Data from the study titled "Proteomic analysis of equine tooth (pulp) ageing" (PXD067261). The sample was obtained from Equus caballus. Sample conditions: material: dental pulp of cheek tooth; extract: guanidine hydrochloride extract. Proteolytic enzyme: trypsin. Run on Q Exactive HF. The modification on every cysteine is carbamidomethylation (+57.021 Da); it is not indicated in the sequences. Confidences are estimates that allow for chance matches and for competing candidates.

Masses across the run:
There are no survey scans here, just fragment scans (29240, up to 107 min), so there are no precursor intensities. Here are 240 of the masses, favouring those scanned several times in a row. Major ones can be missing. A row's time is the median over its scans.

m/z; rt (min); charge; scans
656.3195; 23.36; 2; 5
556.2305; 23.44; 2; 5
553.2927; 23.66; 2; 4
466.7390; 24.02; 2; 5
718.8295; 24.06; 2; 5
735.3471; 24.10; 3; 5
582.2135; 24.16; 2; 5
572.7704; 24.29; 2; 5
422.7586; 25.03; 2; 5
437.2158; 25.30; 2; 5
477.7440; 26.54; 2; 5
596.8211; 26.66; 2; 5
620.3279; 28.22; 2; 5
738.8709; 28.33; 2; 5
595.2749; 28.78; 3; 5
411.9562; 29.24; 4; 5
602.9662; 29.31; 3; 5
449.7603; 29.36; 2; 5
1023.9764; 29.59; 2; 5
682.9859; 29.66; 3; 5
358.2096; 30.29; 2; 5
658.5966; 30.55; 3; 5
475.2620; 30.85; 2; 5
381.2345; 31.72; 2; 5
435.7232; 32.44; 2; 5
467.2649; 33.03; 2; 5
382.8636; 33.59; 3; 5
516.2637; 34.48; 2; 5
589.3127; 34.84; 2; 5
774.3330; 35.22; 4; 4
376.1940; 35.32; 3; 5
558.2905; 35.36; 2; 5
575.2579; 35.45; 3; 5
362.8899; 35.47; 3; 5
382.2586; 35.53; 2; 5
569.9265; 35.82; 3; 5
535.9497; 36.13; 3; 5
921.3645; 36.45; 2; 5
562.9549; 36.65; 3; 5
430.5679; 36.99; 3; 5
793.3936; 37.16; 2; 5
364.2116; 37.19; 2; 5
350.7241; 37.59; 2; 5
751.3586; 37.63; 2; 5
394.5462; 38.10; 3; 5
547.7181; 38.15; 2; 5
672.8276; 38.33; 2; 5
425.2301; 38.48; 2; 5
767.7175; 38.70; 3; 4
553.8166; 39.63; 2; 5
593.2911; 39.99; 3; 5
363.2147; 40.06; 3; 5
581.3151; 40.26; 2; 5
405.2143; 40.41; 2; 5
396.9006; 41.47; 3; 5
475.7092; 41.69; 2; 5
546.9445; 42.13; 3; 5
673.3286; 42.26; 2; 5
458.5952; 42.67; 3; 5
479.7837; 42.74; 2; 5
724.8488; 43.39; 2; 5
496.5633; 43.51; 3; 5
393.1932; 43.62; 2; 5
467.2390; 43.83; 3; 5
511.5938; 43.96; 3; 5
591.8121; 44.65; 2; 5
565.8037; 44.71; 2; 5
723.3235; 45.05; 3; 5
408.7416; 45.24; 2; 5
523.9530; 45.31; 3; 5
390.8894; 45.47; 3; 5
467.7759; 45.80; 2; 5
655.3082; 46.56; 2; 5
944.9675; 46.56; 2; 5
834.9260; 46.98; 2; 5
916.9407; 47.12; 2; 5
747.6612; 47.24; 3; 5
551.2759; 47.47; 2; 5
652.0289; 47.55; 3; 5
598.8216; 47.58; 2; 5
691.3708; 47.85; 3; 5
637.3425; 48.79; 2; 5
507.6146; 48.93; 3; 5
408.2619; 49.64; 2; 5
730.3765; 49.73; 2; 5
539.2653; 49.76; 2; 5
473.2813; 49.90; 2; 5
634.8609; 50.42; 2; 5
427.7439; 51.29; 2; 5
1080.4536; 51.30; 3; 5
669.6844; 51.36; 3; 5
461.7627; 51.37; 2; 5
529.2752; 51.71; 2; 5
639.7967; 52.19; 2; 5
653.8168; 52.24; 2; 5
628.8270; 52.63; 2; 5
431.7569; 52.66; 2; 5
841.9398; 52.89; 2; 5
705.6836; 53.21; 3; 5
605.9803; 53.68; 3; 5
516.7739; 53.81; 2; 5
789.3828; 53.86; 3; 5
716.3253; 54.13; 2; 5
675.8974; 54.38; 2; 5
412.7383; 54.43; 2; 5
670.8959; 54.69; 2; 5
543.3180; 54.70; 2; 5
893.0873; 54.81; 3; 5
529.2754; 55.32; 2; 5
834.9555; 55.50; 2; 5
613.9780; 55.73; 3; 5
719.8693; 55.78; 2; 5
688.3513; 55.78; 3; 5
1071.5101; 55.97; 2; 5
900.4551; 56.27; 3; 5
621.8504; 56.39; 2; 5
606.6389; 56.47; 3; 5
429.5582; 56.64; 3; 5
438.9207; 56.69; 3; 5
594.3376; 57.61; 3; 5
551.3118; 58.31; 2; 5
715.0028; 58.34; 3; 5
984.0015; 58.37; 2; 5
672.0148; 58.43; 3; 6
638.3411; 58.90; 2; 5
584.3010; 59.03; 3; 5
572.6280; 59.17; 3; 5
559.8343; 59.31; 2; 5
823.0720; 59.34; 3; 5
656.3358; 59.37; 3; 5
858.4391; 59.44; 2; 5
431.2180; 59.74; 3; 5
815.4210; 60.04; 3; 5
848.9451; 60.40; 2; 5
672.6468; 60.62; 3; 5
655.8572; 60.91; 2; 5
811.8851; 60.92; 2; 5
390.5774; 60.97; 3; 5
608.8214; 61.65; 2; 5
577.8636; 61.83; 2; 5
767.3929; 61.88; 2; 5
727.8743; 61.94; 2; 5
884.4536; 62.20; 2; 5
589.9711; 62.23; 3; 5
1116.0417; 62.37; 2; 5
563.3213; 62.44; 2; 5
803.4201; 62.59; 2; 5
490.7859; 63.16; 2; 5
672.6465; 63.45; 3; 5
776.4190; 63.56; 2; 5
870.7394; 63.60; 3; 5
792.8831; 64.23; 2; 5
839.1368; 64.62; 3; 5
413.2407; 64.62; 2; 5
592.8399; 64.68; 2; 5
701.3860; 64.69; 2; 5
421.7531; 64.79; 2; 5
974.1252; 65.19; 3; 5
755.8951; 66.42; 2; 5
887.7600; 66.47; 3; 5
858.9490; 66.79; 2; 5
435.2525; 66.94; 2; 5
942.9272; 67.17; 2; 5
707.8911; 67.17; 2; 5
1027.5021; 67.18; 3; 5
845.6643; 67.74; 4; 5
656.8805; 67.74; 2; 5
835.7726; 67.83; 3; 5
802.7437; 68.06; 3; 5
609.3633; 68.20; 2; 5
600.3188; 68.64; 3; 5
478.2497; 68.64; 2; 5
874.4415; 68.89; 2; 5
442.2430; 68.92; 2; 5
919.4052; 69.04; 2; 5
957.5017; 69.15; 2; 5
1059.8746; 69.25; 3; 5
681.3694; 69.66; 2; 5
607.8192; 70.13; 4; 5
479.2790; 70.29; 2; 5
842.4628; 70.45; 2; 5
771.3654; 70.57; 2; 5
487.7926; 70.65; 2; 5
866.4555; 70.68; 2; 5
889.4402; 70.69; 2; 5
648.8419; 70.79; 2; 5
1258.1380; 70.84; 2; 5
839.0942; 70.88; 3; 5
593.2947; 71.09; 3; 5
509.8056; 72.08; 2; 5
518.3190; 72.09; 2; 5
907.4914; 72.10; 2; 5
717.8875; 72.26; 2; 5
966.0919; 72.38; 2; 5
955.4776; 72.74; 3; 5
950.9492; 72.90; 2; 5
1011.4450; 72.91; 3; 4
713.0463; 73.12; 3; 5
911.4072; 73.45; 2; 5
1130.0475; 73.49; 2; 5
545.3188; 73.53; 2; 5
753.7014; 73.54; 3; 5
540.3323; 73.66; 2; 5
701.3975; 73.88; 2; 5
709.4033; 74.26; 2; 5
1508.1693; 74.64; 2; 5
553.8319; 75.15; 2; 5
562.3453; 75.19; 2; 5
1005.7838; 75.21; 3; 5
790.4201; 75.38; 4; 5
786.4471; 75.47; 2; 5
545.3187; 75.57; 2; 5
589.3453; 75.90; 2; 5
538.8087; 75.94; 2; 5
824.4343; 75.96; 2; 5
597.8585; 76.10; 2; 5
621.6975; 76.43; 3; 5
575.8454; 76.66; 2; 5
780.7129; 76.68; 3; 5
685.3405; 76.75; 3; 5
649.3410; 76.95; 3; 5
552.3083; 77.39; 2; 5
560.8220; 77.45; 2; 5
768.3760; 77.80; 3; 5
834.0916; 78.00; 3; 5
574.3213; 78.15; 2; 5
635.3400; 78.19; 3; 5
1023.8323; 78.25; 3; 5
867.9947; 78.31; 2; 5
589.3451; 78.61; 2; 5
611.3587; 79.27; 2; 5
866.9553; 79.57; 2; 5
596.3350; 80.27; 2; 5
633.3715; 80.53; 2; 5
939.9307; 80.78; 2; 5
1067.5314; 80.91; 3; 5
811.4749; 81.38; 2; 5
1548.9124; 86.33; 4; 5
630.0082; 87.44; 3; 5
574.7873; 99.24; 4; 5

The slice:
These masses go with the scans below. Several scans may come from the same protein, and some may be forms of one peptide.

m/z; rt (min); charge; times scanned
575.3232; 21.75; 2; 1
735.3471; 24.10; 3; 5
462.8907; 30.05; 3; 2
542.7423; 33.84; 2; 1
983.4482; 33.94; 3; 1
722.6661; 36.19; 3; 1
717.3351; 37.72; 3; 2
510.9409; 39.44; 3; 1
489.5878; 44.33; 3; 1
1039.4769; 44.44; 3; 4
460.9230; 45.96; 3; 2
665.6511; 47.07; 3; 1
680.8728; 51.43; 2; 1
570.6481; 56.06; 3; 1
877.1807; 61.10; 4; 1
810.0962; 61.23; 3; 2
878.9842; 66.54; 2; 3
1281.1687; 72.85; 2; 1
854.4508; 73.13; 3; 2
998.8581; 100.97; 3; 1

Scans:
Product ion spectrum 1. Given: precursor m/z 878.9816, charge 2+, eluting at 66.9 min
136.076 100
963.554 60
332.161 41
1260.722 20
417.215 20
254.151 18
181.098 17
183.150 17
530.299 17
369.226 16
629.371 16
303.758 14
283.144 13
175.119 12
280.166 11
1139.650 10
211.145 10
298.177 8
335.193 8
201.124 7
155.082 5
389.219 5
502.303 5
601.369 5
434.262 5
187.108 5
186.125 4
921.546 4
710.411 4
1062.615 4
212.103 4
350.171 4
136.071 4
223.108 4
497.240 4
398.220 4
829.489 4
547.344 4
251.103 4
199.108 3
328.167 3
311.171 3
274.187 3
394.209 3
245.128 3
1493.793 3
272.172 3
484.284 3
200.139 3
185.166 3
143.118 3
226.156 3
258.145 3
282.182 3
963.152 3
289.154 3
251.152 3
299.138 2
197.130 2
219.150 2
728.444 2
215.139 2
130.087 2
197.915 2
Best hit: VSYFPTVPGVYIVSTK
Confidence in the match: 99%
Protein: Filamin B (FLNB, A0A5F5PVA4)
Peak assignments: 130.087 y1-NH3, 136.076 imm(Y), 155.082 int. PG, 181.098 int. PT-H2O, 187.108 b2, 197.130 int. VP, 199.108 int. PT, 201.124 int. TV, 223.108 int. SY-CO, 245.128 int. FP, 251.103 int. SY, 254.151 int. VPG, 280.166 int. PTV-H2O, 298.177 int. PTV, 332.161 b3-H2O, 335.193 y3, 350.171 b3, 417.215 int. PGVY, 434.262 y4, 497.240 b4, 530.299 int. PGVYI, 547.344 y5, 629.371 int. PGVYIV, 710.411 y6, 963.554 y9, 1062.615 y10, 1260.722 y12

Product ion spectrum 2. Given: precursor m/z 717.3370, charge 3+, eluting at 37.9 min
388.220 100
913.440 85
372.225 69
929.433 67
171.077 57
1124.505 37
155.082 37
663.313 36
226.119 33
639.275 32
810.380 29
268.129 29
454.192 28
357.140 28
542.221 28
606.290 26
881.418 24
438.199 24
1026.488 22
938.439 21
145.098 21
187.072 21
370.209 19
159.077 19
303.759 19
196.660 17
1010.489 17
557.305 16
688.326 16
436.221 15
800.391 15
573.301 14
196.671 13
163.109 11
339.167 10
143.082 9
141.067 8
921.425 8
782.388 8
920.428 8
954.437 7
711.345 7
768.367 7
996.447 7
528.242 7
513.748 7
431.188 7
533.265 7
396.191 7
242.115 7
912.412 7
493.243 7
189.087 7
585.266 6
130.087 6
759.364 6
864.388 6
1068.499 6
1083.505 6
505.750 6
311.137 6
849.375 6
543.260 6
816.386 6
Best hit: GEP(+15.99)GPP(+15.99)GPAGFAGPP(+15.99)GADGQP(+15.99)GAK
Confidence in the match: 65%
Protein: Collagen type I alpha 1 chain (COL1A1, A0A9L0RB71), if the peptide is right
Peak assignments: 130.087 y1-NH3, 159.077 a2, 187.072 b2, 226.119 int. GPA, 242.115 int. P(+15.99)GA, 268.129 int. P(+15.99)GP, 339.167 int. P(+15.99)GPA, 357.140 b4, 370.209 y4-H2O, 388.220 y4, 396.191 int. P(+15.99)GPAG, 436.221 int. PP(+15.99)GPA, 438.199 int. P(+15.99)GPP(+15.99)G, 454.192 b5, 493.243 int. PP(+15.99)GPAG, 513.748 y11 2+, 542.221 int. P(+15.99)GADGQ, 543.260 int. P(+15.99)GPAGF, 573.301 y6, 688.326 y7, 759.364 y8, 816.386 y9, 849.375 b10, 912.412 y10-NH3, 929.433 y10, 996.447 b11, 1026.488 y11, 1083.505 y12, 1124.505 b13

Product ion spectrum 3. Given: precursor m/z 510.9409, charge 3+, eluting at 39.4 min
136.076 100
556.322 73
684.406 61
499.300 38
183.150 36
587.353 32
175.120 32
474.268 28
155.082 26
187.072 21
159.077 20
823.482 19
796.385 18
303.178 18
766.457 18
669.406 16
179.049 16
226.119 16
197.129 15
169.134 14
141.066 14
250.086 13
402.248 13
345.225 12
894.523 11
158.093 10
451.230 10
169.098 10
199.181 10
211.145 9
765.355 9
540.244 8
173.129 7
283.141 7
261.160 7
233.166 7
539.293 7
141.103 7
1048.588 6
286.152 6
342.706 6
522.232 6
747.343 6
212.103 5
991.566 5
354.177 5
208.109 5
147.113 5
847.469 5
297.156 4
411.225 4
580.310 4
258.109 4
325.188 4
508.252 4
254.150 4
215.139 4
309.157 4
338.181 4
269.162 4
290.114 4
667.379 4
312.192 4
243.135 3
Best hit: GEAGPAGPAGPIGPVGAR
Confidence in the match: 99%
Protein: Collagen type I alpha 1 chain (COL1A1, A0A9L0RB71)
Peak assignments: 158.093 y1-NH3, 159.077 a2, 175.120 y1, 187.072 b2, 226.119 int. AGP, 254.150 int. GPV, 258.109 b3, 283.141 int. GPAG, 286.152 y3-NH3, 297.156 int. AGPA, 303.178 y3, 325.188 int. GPIG, 402.248 y4, 451.230 int. PAGPAG, 499.300 y5, 522.232 b7-H2O, 539.293 y6-NH3, 540.244 b7, 556.322 y6, 669.406 y7, 747.343 b10-H2O, 765.355 b10, 766.457 y8, 823.482 y9, 894.523 y10, 991.566 y11, 1048.588 y12
Apparently also in the isolation window: GDYPLEAVR (2+, m/z 510.26): 345.225 y3, 474.268 y4, 587.353 y5, 684.406 y6, 847.469 y7

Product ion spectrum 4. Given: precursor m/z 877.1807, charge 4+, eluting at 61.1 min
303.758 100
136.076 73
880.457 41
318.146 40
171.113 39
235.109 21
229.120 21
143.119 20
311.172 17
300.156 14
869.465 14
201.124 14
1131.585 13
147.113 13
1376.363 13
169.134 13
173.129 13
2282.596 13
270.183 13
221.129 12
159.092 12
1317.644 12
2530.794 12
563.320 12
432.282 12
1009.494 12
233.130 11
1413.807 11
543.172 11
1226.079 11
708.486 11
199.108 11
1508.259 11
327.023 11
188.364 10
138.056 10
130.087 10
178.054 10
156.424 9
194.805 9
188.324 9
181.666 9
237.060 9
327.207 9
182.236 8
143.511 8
Best hit: GLVEPVNIVDN(+0.98)GDGTHTVTYTPSQEGPYMVSVK picked at isotope +1
Confidence in the match: 45%
Other contenders: GLVEPVN(+0.98)IVDNGDGTHTVTYTPSQEGPYMVSVK picked at isotope +1 (prob. 10%)
Protein: Filamin B (FLNB, A0A5F5PVA4), if the peptide is right
Peak assignments (best match): 130.087 y1-NH3, 136.076 imm(Y), 143.119 a2, 147.113 y1, 171.113 b2, 270.183 b3, 311.172 int. PVN, 318.146 int. GPY, 432.282 y4, 563.320 y5, 880.457 y8, 1009.494 y9, 1226.079 y23-H2O 2+

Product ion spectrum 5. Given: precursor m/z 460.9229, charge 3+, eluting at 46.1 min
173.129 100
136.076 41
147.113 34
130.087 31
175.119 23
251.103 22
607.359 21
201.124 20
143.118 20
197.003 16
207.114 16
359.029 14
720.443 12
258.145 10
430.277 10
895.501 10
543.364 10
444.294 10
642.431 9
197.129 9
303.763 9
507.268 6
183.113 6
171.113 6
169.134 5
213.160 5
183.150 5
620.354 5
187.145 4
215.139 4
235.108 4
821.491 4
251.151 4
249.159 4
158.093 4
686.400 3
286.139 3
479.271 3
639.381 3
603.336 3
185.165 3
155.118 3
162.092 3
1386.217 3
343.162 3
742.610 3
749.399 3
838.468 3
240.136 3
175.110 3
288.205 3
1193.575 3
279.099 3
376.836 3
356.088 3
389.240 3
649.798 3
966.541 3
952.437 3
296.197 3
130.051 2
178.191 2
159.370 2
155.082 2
Best hit: SIGDLGAQHLLEK
Confidence in the match: 99%
Protein: Methylthioribose-1-phosphate isomerase (MRI1, F7DQY2)
Peak assignments: 130.087 y1-NH3, 147.113 y1, 173.129 a2, 183.113 b2-H2O, 201.124 b2, 240.136 b3-H2O, 258.145 b3, 286.139 int. IGD, 343.162 int. GDLG, 389.240 y3, 639.381 y5, 895.501 y8
Apparently also in the isolation window: VTIYGVIR (2+, m/z 460.78): 175.119 y1, 288.205 y2, 444.294 y4, 607.359 y5, 720.443 y6, 821.491 y7

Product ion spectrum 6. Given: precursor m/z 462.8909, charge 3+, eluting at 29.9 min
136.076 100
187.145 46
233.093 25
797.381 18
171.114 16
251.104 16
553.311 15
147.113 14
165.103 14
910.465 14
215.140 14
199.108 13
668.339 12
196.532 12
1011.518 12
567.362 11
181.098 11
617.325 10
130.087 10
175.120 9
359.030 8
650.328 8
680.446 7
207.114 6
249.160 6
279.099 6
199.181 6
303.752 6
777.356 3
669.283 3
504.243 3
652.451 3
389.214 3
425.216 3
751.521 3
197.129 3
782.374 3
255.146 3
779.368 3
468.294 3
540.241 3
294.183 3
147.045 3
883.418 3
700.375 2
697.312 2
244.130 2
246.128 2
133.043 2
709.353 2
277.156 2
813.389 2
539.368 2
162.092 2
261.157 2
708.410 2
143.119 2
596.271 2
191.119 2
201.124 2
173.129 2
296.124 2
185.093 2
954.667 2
Best hit: YDPTIEDSYRK
Confidence in the match: 99%
Protein: small monomeric GTPase (RAP1B, A0A5F5PF18)
Peak assignments: 130.087 y1-NH3, 136.076 imm(Y), 147.113 y1, 171.114 int. PT-CO, 181.098 int. PT-H2O, 187.145 int. TI-CO, 197.129 int. TI-H2O, 199.108 int. PT, 215.140 int. TI, 251.104 a2, 277.156 y4 2+, 279.099 b2, 553.311 y4, 650.328 y5-H2O, 668.339 y5, 779.368 y6-H2O, 797.381 y6, 910.465 y7, 1011.518 y8
Apparently also in the isolation window: FCLDNGAK (2+, m/z 462.72): 389.214 y4, 504.243 y5, 617.325 y6, 777.356 y7

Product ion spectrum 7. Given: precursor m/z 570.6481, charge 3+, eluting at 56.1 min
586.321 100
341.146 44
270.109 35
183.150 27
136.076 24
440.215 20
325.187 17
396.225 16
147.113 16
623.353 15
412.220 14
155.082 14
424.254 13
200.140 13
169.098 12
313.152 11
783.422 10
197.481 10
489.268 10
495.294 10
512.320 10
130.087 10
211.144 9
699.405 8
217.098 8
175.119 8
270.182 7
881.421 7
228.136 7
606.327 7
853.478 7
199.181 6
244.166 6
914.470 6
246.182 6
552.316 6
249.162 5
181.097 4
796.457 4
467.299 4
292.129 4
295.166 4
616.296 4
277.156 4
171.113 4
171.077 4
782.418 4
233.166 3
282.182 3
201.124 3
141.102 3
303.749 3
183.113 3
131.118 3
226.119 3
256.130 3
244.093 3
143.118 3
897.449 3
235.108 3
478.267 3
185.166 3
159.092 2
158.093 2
Best hit: APLNVQFSGPLPGDAVK
Confidence in the match: 99%
Protein: Filamin B (FLNB, A0A5F5PVA4)
Peak assignments: 130.087 y1-NH3, 141.102 a2, 147.113 y1, 169.098 b2, 244.093 int. GDA, 246.182 y2, 270.109 int. PGD, 282.182 b3, 292.129 int. FSG, 325.187 int. PLN, 341.146 int. PGDA, 396.225 b4, 424.254 int. PLNV, 440.215 int. PGDAV, 467.299 a5, 478.267 b5-NH3, 489.268 y5, 495.294 b5, 552.316 int. PLNVQ, 586.321 y6, 606.327 b6-NH3, 623.353 b6, 699.405 y7, 796.457 y8, 853.478 y9, 897.449 b9-NH3, 914.470 b9

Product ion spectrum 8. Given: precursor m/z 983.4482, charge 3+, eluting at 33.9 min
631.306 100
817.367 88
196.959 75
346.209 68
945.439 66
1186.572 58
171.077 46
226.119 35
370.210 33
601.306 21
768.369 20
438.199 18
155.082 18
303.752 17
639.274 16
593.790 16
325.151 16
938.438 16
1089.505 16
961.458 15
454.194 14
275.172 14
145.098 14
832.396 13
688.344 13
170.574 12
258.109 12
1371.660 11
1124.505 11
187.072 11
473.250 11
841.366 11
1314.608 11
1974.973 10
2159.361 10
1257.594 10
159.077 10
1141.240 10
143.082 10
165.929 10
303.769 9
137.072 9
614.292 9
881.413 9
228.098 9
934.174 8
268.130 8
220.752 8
Best hit: GEP(+15.99)GPP(+15.99)GPAGFAGPP(+15.99)GADGQP(+15.99)GAKGEP(+15.99)GDAGAK
Confidence in the match: 30%
Protein: Collagen type I alpha 1 chain (COL1A1, A0A9L0RB71), if the peptide is right
Peak assignments: 159.077 a2, 187.072 b2, 226.119 int. GPA, 268.130 int. P(+15.99)GP, 275.172 y3, 325.151 int. GPP(+15.99)G, 346.209 y4, 370.210 int. P(+15.99)GAK, 438.199 int. P(+15.99)GPP(+15.99)G, 454.194 b5, 593.790 y13 2+, 631.306 y7, 817.367 y9, 1124.505 b13, 1186.572 y13, 1371.660 y15

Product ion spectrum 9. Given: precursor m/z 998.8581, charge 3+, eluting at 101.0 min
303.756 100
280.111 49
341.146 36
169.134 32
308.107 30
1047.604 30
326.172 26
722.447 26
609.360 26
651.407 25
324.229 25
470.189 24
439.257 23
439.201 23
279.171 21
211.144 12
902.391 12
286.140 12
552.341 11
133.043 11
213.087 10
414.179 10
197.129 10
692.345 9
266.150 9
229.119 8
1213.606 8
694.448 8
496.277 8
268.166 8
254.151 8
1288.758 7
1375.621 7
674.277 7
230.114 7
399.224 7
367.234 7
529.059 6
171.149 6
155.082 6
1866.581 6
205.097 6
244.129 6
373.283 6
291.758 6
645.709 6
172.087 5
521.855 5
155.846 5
Best hit: LPIIDVAPLDIGAPDQEFGIDIGPVCFL
Confidence in the match: 90%
Protein: Collagen type I alpha 1 chain (COL1A1, A0A9L0RB71)
Peak assignments: 133.043 imm(C(cam)), 211.144 b2, 254.151 int. GPV, 268.166 int. VAP, 279.171 y2, 286.140 int. DVA, 324.229 b3, 326.172 int. PLD, 341.146 int. PDQ, 367.234 int. IGPV, 399.224 int. IDVA, 414.179 int. GPVC, 439.201 y3, 439.257 int. PIID, 470.189 int. PDQE, 496.277 int. PLDIG, 552.341 b5, 609.360 int. PIIDVA, 651.407 b6, 674.277 int. PDQEFG, 692.345 y6, 694.448 a7, 722.447 b7, 1047.604 b10, 1288.758 b13

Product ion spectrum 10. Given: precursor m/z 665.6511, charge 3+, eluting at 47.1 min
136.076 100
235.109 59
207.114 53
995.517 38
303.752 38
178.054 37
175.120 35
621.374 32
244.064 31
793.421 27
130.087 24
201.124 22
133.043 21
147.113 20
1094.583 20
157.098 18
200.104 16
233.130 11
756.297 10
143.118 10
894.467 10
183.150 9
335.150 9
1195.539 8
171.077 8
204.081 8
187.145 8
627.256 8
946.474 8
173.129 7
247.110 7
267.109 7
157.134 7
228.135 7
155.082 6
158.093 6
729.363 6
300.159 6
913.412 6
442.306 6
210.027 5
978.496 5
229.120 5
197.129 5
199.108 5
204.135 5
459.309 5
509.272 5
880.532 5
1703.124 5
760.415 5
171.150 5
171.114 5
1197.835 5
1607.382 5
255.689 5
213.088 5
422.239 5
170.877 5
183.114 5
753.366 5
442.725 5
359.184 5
Best hit: GVAQPPYSPGATIEYECR
Confidence in the match: 90%
Protein: Membrane cofactor protein (A0A3Q2HHC7)
Peak assignments: 133.043 imm(C(cam)), 136.076 imm(Y), 157.098 b2, 158.093 y1-NH3, 175.120 y1, 228.135 b3, 335.150 y2, 627.256 y4, 756.297 y5, 1195.539 y10

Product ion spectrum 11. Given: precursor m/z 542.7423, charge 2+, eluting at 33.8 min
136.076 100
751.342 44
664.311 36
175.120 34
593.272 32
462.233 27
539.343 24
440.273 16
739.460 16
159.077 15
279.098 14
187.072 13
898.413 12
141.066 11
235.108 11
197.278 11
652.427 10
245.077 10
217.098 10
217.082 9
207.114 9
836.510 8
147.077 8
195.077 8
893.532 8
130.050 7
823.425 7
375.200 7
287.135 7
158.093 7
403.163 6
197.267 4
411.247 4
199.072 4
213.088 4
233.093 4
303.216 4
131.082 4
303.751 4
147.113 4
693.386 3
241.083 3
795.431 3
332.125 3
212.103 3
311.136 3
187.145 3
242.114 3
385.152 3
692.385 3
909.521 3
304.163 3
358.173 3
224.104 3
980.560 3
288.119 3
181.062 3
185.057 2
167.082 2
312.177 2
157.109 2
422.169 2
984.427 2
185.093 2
Best hit: ADFSAMSAER
Confidence in the match: 99%
Protein: Serpin B8 (SERPINB9, A0A9L0RGU0)
Peak assignments: 157.109 y1-H2O, 158.093 y1-NH3, 159.077 a2, 175.120 y1, 187.072 b2, 287.135 y2-NH3, 288.119 int. SAE, 304.163 y2, 358.173 y3-NH3, 375.200 y3, 403.163 b4-H2O, 462.233 y4, 593.272 y5, 664.311 y6, 751.342 y7, 898.413 y8

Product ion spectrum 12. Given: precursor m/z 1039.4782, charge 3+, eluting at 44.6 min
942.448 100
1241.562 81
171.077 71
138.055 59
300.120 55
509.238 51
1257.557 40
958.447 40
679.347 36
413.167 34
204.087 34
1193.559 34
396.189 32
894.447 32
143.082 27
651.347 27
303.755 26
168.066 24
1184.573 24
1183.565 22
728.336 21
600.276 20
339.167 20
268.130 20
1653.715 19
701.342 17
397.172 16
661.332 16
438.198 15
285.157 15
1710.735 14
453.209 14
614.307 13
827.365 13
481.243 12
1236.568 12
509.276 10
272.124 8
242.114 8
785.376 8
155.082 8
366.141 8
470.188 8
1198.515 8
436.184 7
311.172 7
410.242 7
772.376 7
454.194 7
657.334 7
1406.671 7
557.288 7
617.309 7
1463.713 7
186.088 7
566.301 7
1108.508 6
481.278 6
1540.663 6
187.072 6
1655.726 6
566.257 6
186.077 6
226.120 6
Best hit: GLP(+15.99)GPP(+15.99)GAP(+15.99)GPQGFQGP(+15.99)P(+15.99)GEP(+15.99)GEP(+15.99)GASGPMGPR
Confidence in the match: 40%
Protein: Collagen type I alpha 1 chain (COL1A1, A0A9L0RB71), if the peptide is right
Peak assignments: 242.114 int. P(+15.99)GA, 268.130 int. P(+15.99)GP, 300.120 int. P(+15.99)GE, 339.167 int. PP(+15.99)GA, 396.189 int. P(+15.99)GPQ, 413.167 int. P(+15.99)P(+15.99)GE, 438.198 int. P(+15.99)GPP(+15.99)G, 453.209 int. P(+15.99)GPQG, 470.188 int. P(+15.99)GEP(+15.99)G, 509.238 int. P(+15.99)GPP(+15.99)GA, 557.288 y5, 600.276 int. P(+15.99)GPQGF, 614.307 y6, 651.347 a8, 661.332 b8-H2O, 679.347 b8, 701.342 y7, 772.376 y8, 827.365 y17 2+, 942.448 y10, 1241.562 y13, 1406.671 b15, 1463.713 b16, 1540.663 y16, 1653.715 y17, 1710.735 y18

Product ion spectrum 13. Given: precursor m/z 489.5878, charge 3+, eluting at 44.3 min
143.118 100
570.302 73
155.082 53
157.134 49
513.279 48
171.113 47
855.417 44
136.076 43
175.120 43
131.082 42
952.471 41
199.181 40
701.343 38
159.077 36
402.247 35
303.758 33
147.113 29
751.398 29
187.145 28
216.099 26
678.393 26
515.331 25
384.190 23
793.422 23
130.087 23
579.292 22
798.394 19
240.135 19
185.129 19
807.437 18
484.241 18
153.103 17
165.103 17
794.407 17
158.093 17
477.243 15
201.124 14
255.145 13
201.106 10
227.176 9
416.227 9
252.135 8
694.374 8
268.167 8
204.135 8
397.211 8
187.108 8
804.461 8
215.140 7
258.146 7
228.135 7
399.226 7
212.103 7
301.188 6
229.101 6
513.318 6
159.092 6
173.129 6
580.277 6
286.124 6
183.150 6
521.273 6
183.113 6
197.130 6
Best hit: SAGISVPGPMGPSGPR
Confidence in the match: 99%
Protein: Collagen type I alpha 1 chain (COL1A1, A0A9L0RB71)
Peak assignments: 131.082 a2, 158.093 y1-NH3, 159.077 b2, 165.103 y3 2+, 175.120 y1, 216.099 b3, 240.135 int. GIS-H2O, 252.135 int. PGP, 255.145 y2-NH3, 258.146 int. GIS, 286.124 int. GPM, 416.227 y4, 513.279 y5, 570.302 y6, 701.343 y7, 798.394 y8, 855.417 y9, 952.471 y10

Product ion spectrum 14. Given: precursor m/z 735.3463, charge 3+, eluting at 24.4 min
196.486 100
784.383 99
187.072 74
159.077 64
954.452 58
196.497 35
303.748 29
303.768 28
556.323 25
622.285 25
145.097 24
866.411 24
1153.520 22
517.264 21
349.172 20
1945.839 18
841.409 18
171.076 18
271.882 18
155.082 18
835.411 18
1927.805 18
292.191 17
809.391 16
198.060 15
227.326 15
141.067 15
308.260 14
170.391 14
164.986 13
Best hit: GETGPAGRP(+15.99)GEAGPP(+15.99)GPP(+15.99)GP(+15.99)AGEK
Confidence in the match: 30%
Protein: Collagen type I alpha 1 chain (COL1A1, A0A9L0RB71), if the peptide is right
Peak assignments: 155.082 int. GP, 159.077 a2, 171.076 int. P(+15.99)G, 187.072 b2, 517.264 y5, 784.383 y8, 809.391 y17-NH3 2+, 841.409 y9, 954.452 y10, 1153.520 b13

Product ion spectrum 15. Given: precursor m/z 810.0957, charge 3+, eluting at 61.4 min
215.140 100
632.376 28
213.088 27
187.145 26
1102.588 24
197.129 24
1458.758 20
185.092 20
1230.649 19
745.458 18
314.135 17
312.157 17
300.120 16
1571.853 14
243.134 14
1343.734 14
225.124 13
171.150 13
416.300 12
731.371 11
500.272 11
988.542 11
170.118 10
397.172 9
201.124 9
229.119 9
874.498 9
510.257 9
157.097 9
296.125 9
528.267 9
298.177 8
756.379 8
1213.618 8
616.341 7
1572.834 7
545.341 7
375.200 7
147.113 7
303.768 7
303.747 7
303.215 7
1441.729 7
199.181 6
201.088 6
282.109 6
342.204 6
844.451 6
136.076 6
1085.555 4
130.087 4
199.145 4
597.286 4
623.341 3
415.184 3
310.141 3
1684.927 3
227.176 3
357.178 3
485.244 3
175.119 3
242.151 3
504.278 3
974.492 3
Best hit: EISPDTTLLDLQNNEISELRK
Confidence in the match: 99%
Protein: Biglycan (BGN, O46403)
Peak assignments: 130.087 y1-NH3, 147.113 y1, 157.097 int. SP-CO, 185.092 int. SP, 199.181 int. LL-CO, 201.124 int. IS, 213.088 int. PD, 215.140 a2, 225.124 b2-H2O, 227.176 int. LL, 229.119 int. LD, 242.151 int. LQ, 243.134 b2, 282.109 int. SPD-H2O, 296.125 int. PDT-H2O, 298.177 int. ISP, 300.120 int. SPD, 303.215 y2, 312.157 b3-H2O, 314.135 int. PDT, 342.204 int. LLD, 357.178 int. DLQ, 415.184 int. PDTT, 416.300 y3, 528.267 int. PDTTL, 545.341 y4, 632.376 y5, 745.458 y6, 874.498 y7, 988.542 y8, 1102.588 y9, 1213.618 y10-NH3, 1230.649 y10, 1343.734 y11, 1441.729 y12-NH3, 1458.758 y12, 1571.853 y13, 1684.927 y14

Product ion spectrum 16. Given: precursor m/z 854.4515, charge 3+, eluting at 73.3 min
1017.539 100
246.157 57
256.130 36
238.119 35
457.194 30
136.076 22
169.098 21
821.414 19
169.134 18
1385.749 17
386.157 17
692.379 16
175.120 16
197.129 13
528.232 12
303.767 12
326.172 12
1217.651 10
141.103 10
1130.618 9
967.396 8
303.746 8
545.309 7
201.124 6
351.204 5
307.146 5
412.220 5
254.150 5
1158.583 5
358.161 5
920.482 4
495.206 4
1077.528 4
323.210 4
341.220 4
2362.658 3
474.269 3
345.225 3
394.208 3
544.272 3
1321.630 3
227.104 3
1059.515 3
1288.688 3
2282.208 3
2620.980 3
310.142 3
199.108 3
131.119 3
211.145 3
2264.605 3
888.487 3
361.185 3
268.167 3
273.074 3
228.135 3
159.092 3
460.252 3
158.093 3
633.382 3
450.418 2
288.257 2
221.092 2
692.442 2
Best hit: VTASGPGLSSYGVPASLPVEFAIDAR
Confidence in the match: 99%
Protein: Filamin B (FLNB, A0A5F5PVA4)
Peak assignments: 136.076 imm(Y), 141.103 int. PA-CO, 158.093 y1-NH3, 169.098 int. PA, 169.134 int. VP-CO, 175.120 y1, 197.129 int. VP, 201.124 b2, 211.145 int. LP, 221.092 int. YG, 238.119 int. PAS-H2O, 246.157 y2, 254.150 b3-H2O, 256.130 int. PAS, 268.167 int. PGL, 326.172 int. PVE, 361.185 y3, 474.269 y4, 545.309 y5, 692.379 y6, 821.414 y7, 920.482 y8, 1017.539 y9, 1059.515 b12-H2O, 1077.528 b12, 1130.618 y10, 1158.583 b13-H2O, 1217.651 y11, 1288.688 y12, 1385.749 y13

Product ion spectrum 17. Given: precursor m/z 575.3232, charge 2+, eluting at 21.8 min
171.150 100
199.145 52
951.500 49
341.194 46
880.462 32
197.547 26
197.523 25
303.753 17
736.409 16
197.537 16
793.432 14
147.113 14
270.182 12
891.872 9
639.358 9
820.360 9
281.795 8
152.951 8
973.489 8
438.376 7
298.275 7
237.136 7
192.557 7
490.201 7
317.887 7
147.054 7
Best hit: VVASGPGLQHGK
Confidence in the match: 99%
Protein: Filamin B (FLNB, A0A5F5PVA4)
Peak assignments: 147.113 y1, 171.150 a2, 199.145 b2, 270.182 b3, 341.194 y3, 639.358 y6, 736.409 y7, 793.432 y8, 880.462 y9, 951.500 y10

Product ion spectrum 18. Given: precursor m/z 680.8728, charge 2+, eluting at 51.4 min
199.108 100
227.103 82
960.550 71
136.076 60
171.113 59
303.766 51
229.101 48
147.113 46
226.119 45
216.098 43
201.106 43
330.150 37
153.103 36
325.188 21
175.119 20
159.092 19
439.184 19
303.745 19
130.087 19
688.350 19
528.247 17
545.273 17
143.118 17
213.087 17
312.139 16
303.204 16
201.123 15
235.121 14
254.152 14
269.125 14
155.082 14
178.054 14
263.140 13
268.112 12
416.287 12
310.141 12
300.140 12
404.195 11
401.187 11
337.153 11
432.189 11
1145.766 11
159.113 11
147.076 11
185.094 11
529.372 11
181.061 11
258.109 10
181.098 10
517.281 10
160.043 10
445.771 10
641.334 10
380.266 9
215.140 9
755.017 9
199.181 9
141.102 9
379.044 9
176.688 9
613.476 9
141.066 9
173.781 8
Best hit: TPMAPGNYLIGVK
Confidence in the match: 99%
Protein: Filamin B (FLNB, A0A5F5PVA4)
Peak assignments: 130.087 y1-NH3, 136.076 imm(Y), 147.113 y1, 171.113 a2, 181.098 b2-H2O, 199.108 b2, 226.119 int. APG, 269.125 int. PGN, 300.140 int. PMA, 303.204 y3, 312.139 b3-H2O, 330.150 b3, 401.187 b4, 416.287 y4, 432.189 int. PGNY, 529.372 y5, 545.273 int. PGNYL, 960.550 y9

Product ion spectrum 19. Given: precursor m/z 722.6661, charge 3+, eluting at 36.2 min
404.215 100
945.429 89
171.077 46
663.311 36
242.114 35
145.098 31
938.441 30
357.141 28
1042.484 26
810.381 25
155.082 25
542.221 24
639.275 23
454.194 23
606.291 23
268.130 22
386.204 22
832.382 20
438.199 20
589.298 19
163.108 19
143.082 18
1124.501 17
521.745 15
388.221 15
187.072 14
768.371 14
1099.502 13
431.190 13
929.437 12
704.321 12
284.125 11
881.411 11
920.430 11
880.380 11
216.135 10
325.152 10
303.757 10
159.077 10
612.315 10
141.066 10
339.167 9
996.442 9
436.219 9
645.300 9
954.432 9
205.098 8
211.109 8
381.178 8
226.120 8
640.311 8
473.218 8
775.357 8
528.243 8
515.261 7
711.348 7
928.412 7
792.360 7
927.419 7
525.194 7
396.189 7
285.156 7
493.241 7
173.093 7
Best hit: unassigned

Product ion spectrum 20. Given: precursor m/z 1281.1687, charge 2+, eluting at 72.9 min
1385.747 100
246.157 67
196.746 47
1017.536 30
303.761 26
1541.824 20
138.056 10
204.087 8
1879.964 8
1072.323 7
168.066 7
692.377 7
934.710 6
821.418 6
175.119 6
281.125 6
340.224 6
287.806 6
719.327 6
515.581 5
The same neutral mass as scan 16, at another charge and at about the same time. Recurring here: scan 16's y1, y2, y6, y7, y9 and y13.
Best hit: VTASGPGLSSYGVPASLPVEFAIDAR
Confidence in the match: 90%
Protein: Filamin B (FLNB, A0A5F5PVA4)
Peak assignments: 175.119 y1, 246.157 y2, 692.377 y6, 821.418 y7, 1017.536 y9, 1385.747 y13, 1541.824 y15

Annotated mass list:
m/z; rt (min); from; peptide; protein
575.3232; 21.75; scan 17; VVASGPGLQHGK; FLNB
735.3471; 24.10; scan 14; GETGPAGRP(+15.99)GEAGPP(+15.99)GPP(+15.99)GP(+15.99)AGEK (only a guess); COL1A1, if the peptide is right
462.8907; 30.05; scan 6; YDPTIEDSYRK; RAP1B
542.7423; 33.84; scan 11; ADFSAMSAER; SERPINB9
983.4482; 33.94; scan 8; GEP(+15.99)GPP(+15.99)GPAGFAGPP(+15.99)GADGQP(+15.99)GAKGEP(+15.99)GDAGAK (only a guess); COL1A1, if the peptide is right
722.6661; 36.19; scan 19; no label; -
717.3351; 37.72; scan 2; GEP(+15.99)GPP(+15.99)GPAGFAGPP(+15.99)GADGQP(+15.99)GAK (uncertain); COL1A1, if the peptide is right
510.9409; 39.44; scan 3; GEAGPAGPAGPIGPVGAR; COL1A1
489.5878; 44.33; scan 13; SAGISVPGPMGPSGPR; COL1A1
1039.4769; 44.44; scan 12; GLP(+15.99)GPP(+15.99)GAP(+15.99)GPQGFQGP(+15.99)P(+15.99)GEP(+15.99)GEP(+15.99)GASGPMGPR (only a guess); COL1A1, if the peptide is right
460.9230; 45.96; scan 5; SIGDLGAQHLLEK; MRI1
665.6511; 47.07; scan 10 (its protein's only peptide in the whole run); GVAQPPYSPGATIEYECR; Membrane cofactor protein (A0A3Q2HHC7) (rests on one peptide)
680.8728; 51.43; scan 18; TPMAPGNYLIGVK; FLNB
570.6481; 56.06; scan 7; APLNVQFSGPLPGDAVK; FLNB
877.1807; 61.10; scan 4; GLVEPVNIVDN(+0.98)GDGTHTVTYTPSQEGPYMVSVK picked at isotope +1 (only a guess); FLNB, if the peptide is right
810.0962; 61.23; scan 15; EISPDTTLLDLQNNEISELRK; BGN
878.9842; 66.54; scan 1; VSYFPTVPGVYIVSTK; FLNB
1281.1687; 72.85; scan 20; VTASGPGLSSYGVPASLPVEFAIDAR; FLNB
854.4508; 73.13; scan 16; VTASGPGLSSYGVPASLPVEFAIDAR; FLNB
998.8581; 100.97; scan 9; LPIIDVAPLDIGAPDQEFGIDIGPVCFL; COL1A1

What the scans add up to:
- Scans 1, 7, 16, 17, 18 and 20: 5 peptides of Filamin B (FLNB, A0A5F5PVA4). These scans cover residues 878-894, 1136-1147, 1551-1576, 2090-2105 and 2474-2486 of its 2633 residues. Scan 4 may belong here too.
- Scans 3, 9 and 13: 3 peptides of Collagen type I alpha 1 chain (COL1A1, A0A9L0RB71). These scans cover residues 163-178, 1058-1075 and 1428-1455 of its 1455 residues. Scans 2, 8, 12 and 14 may belong here too.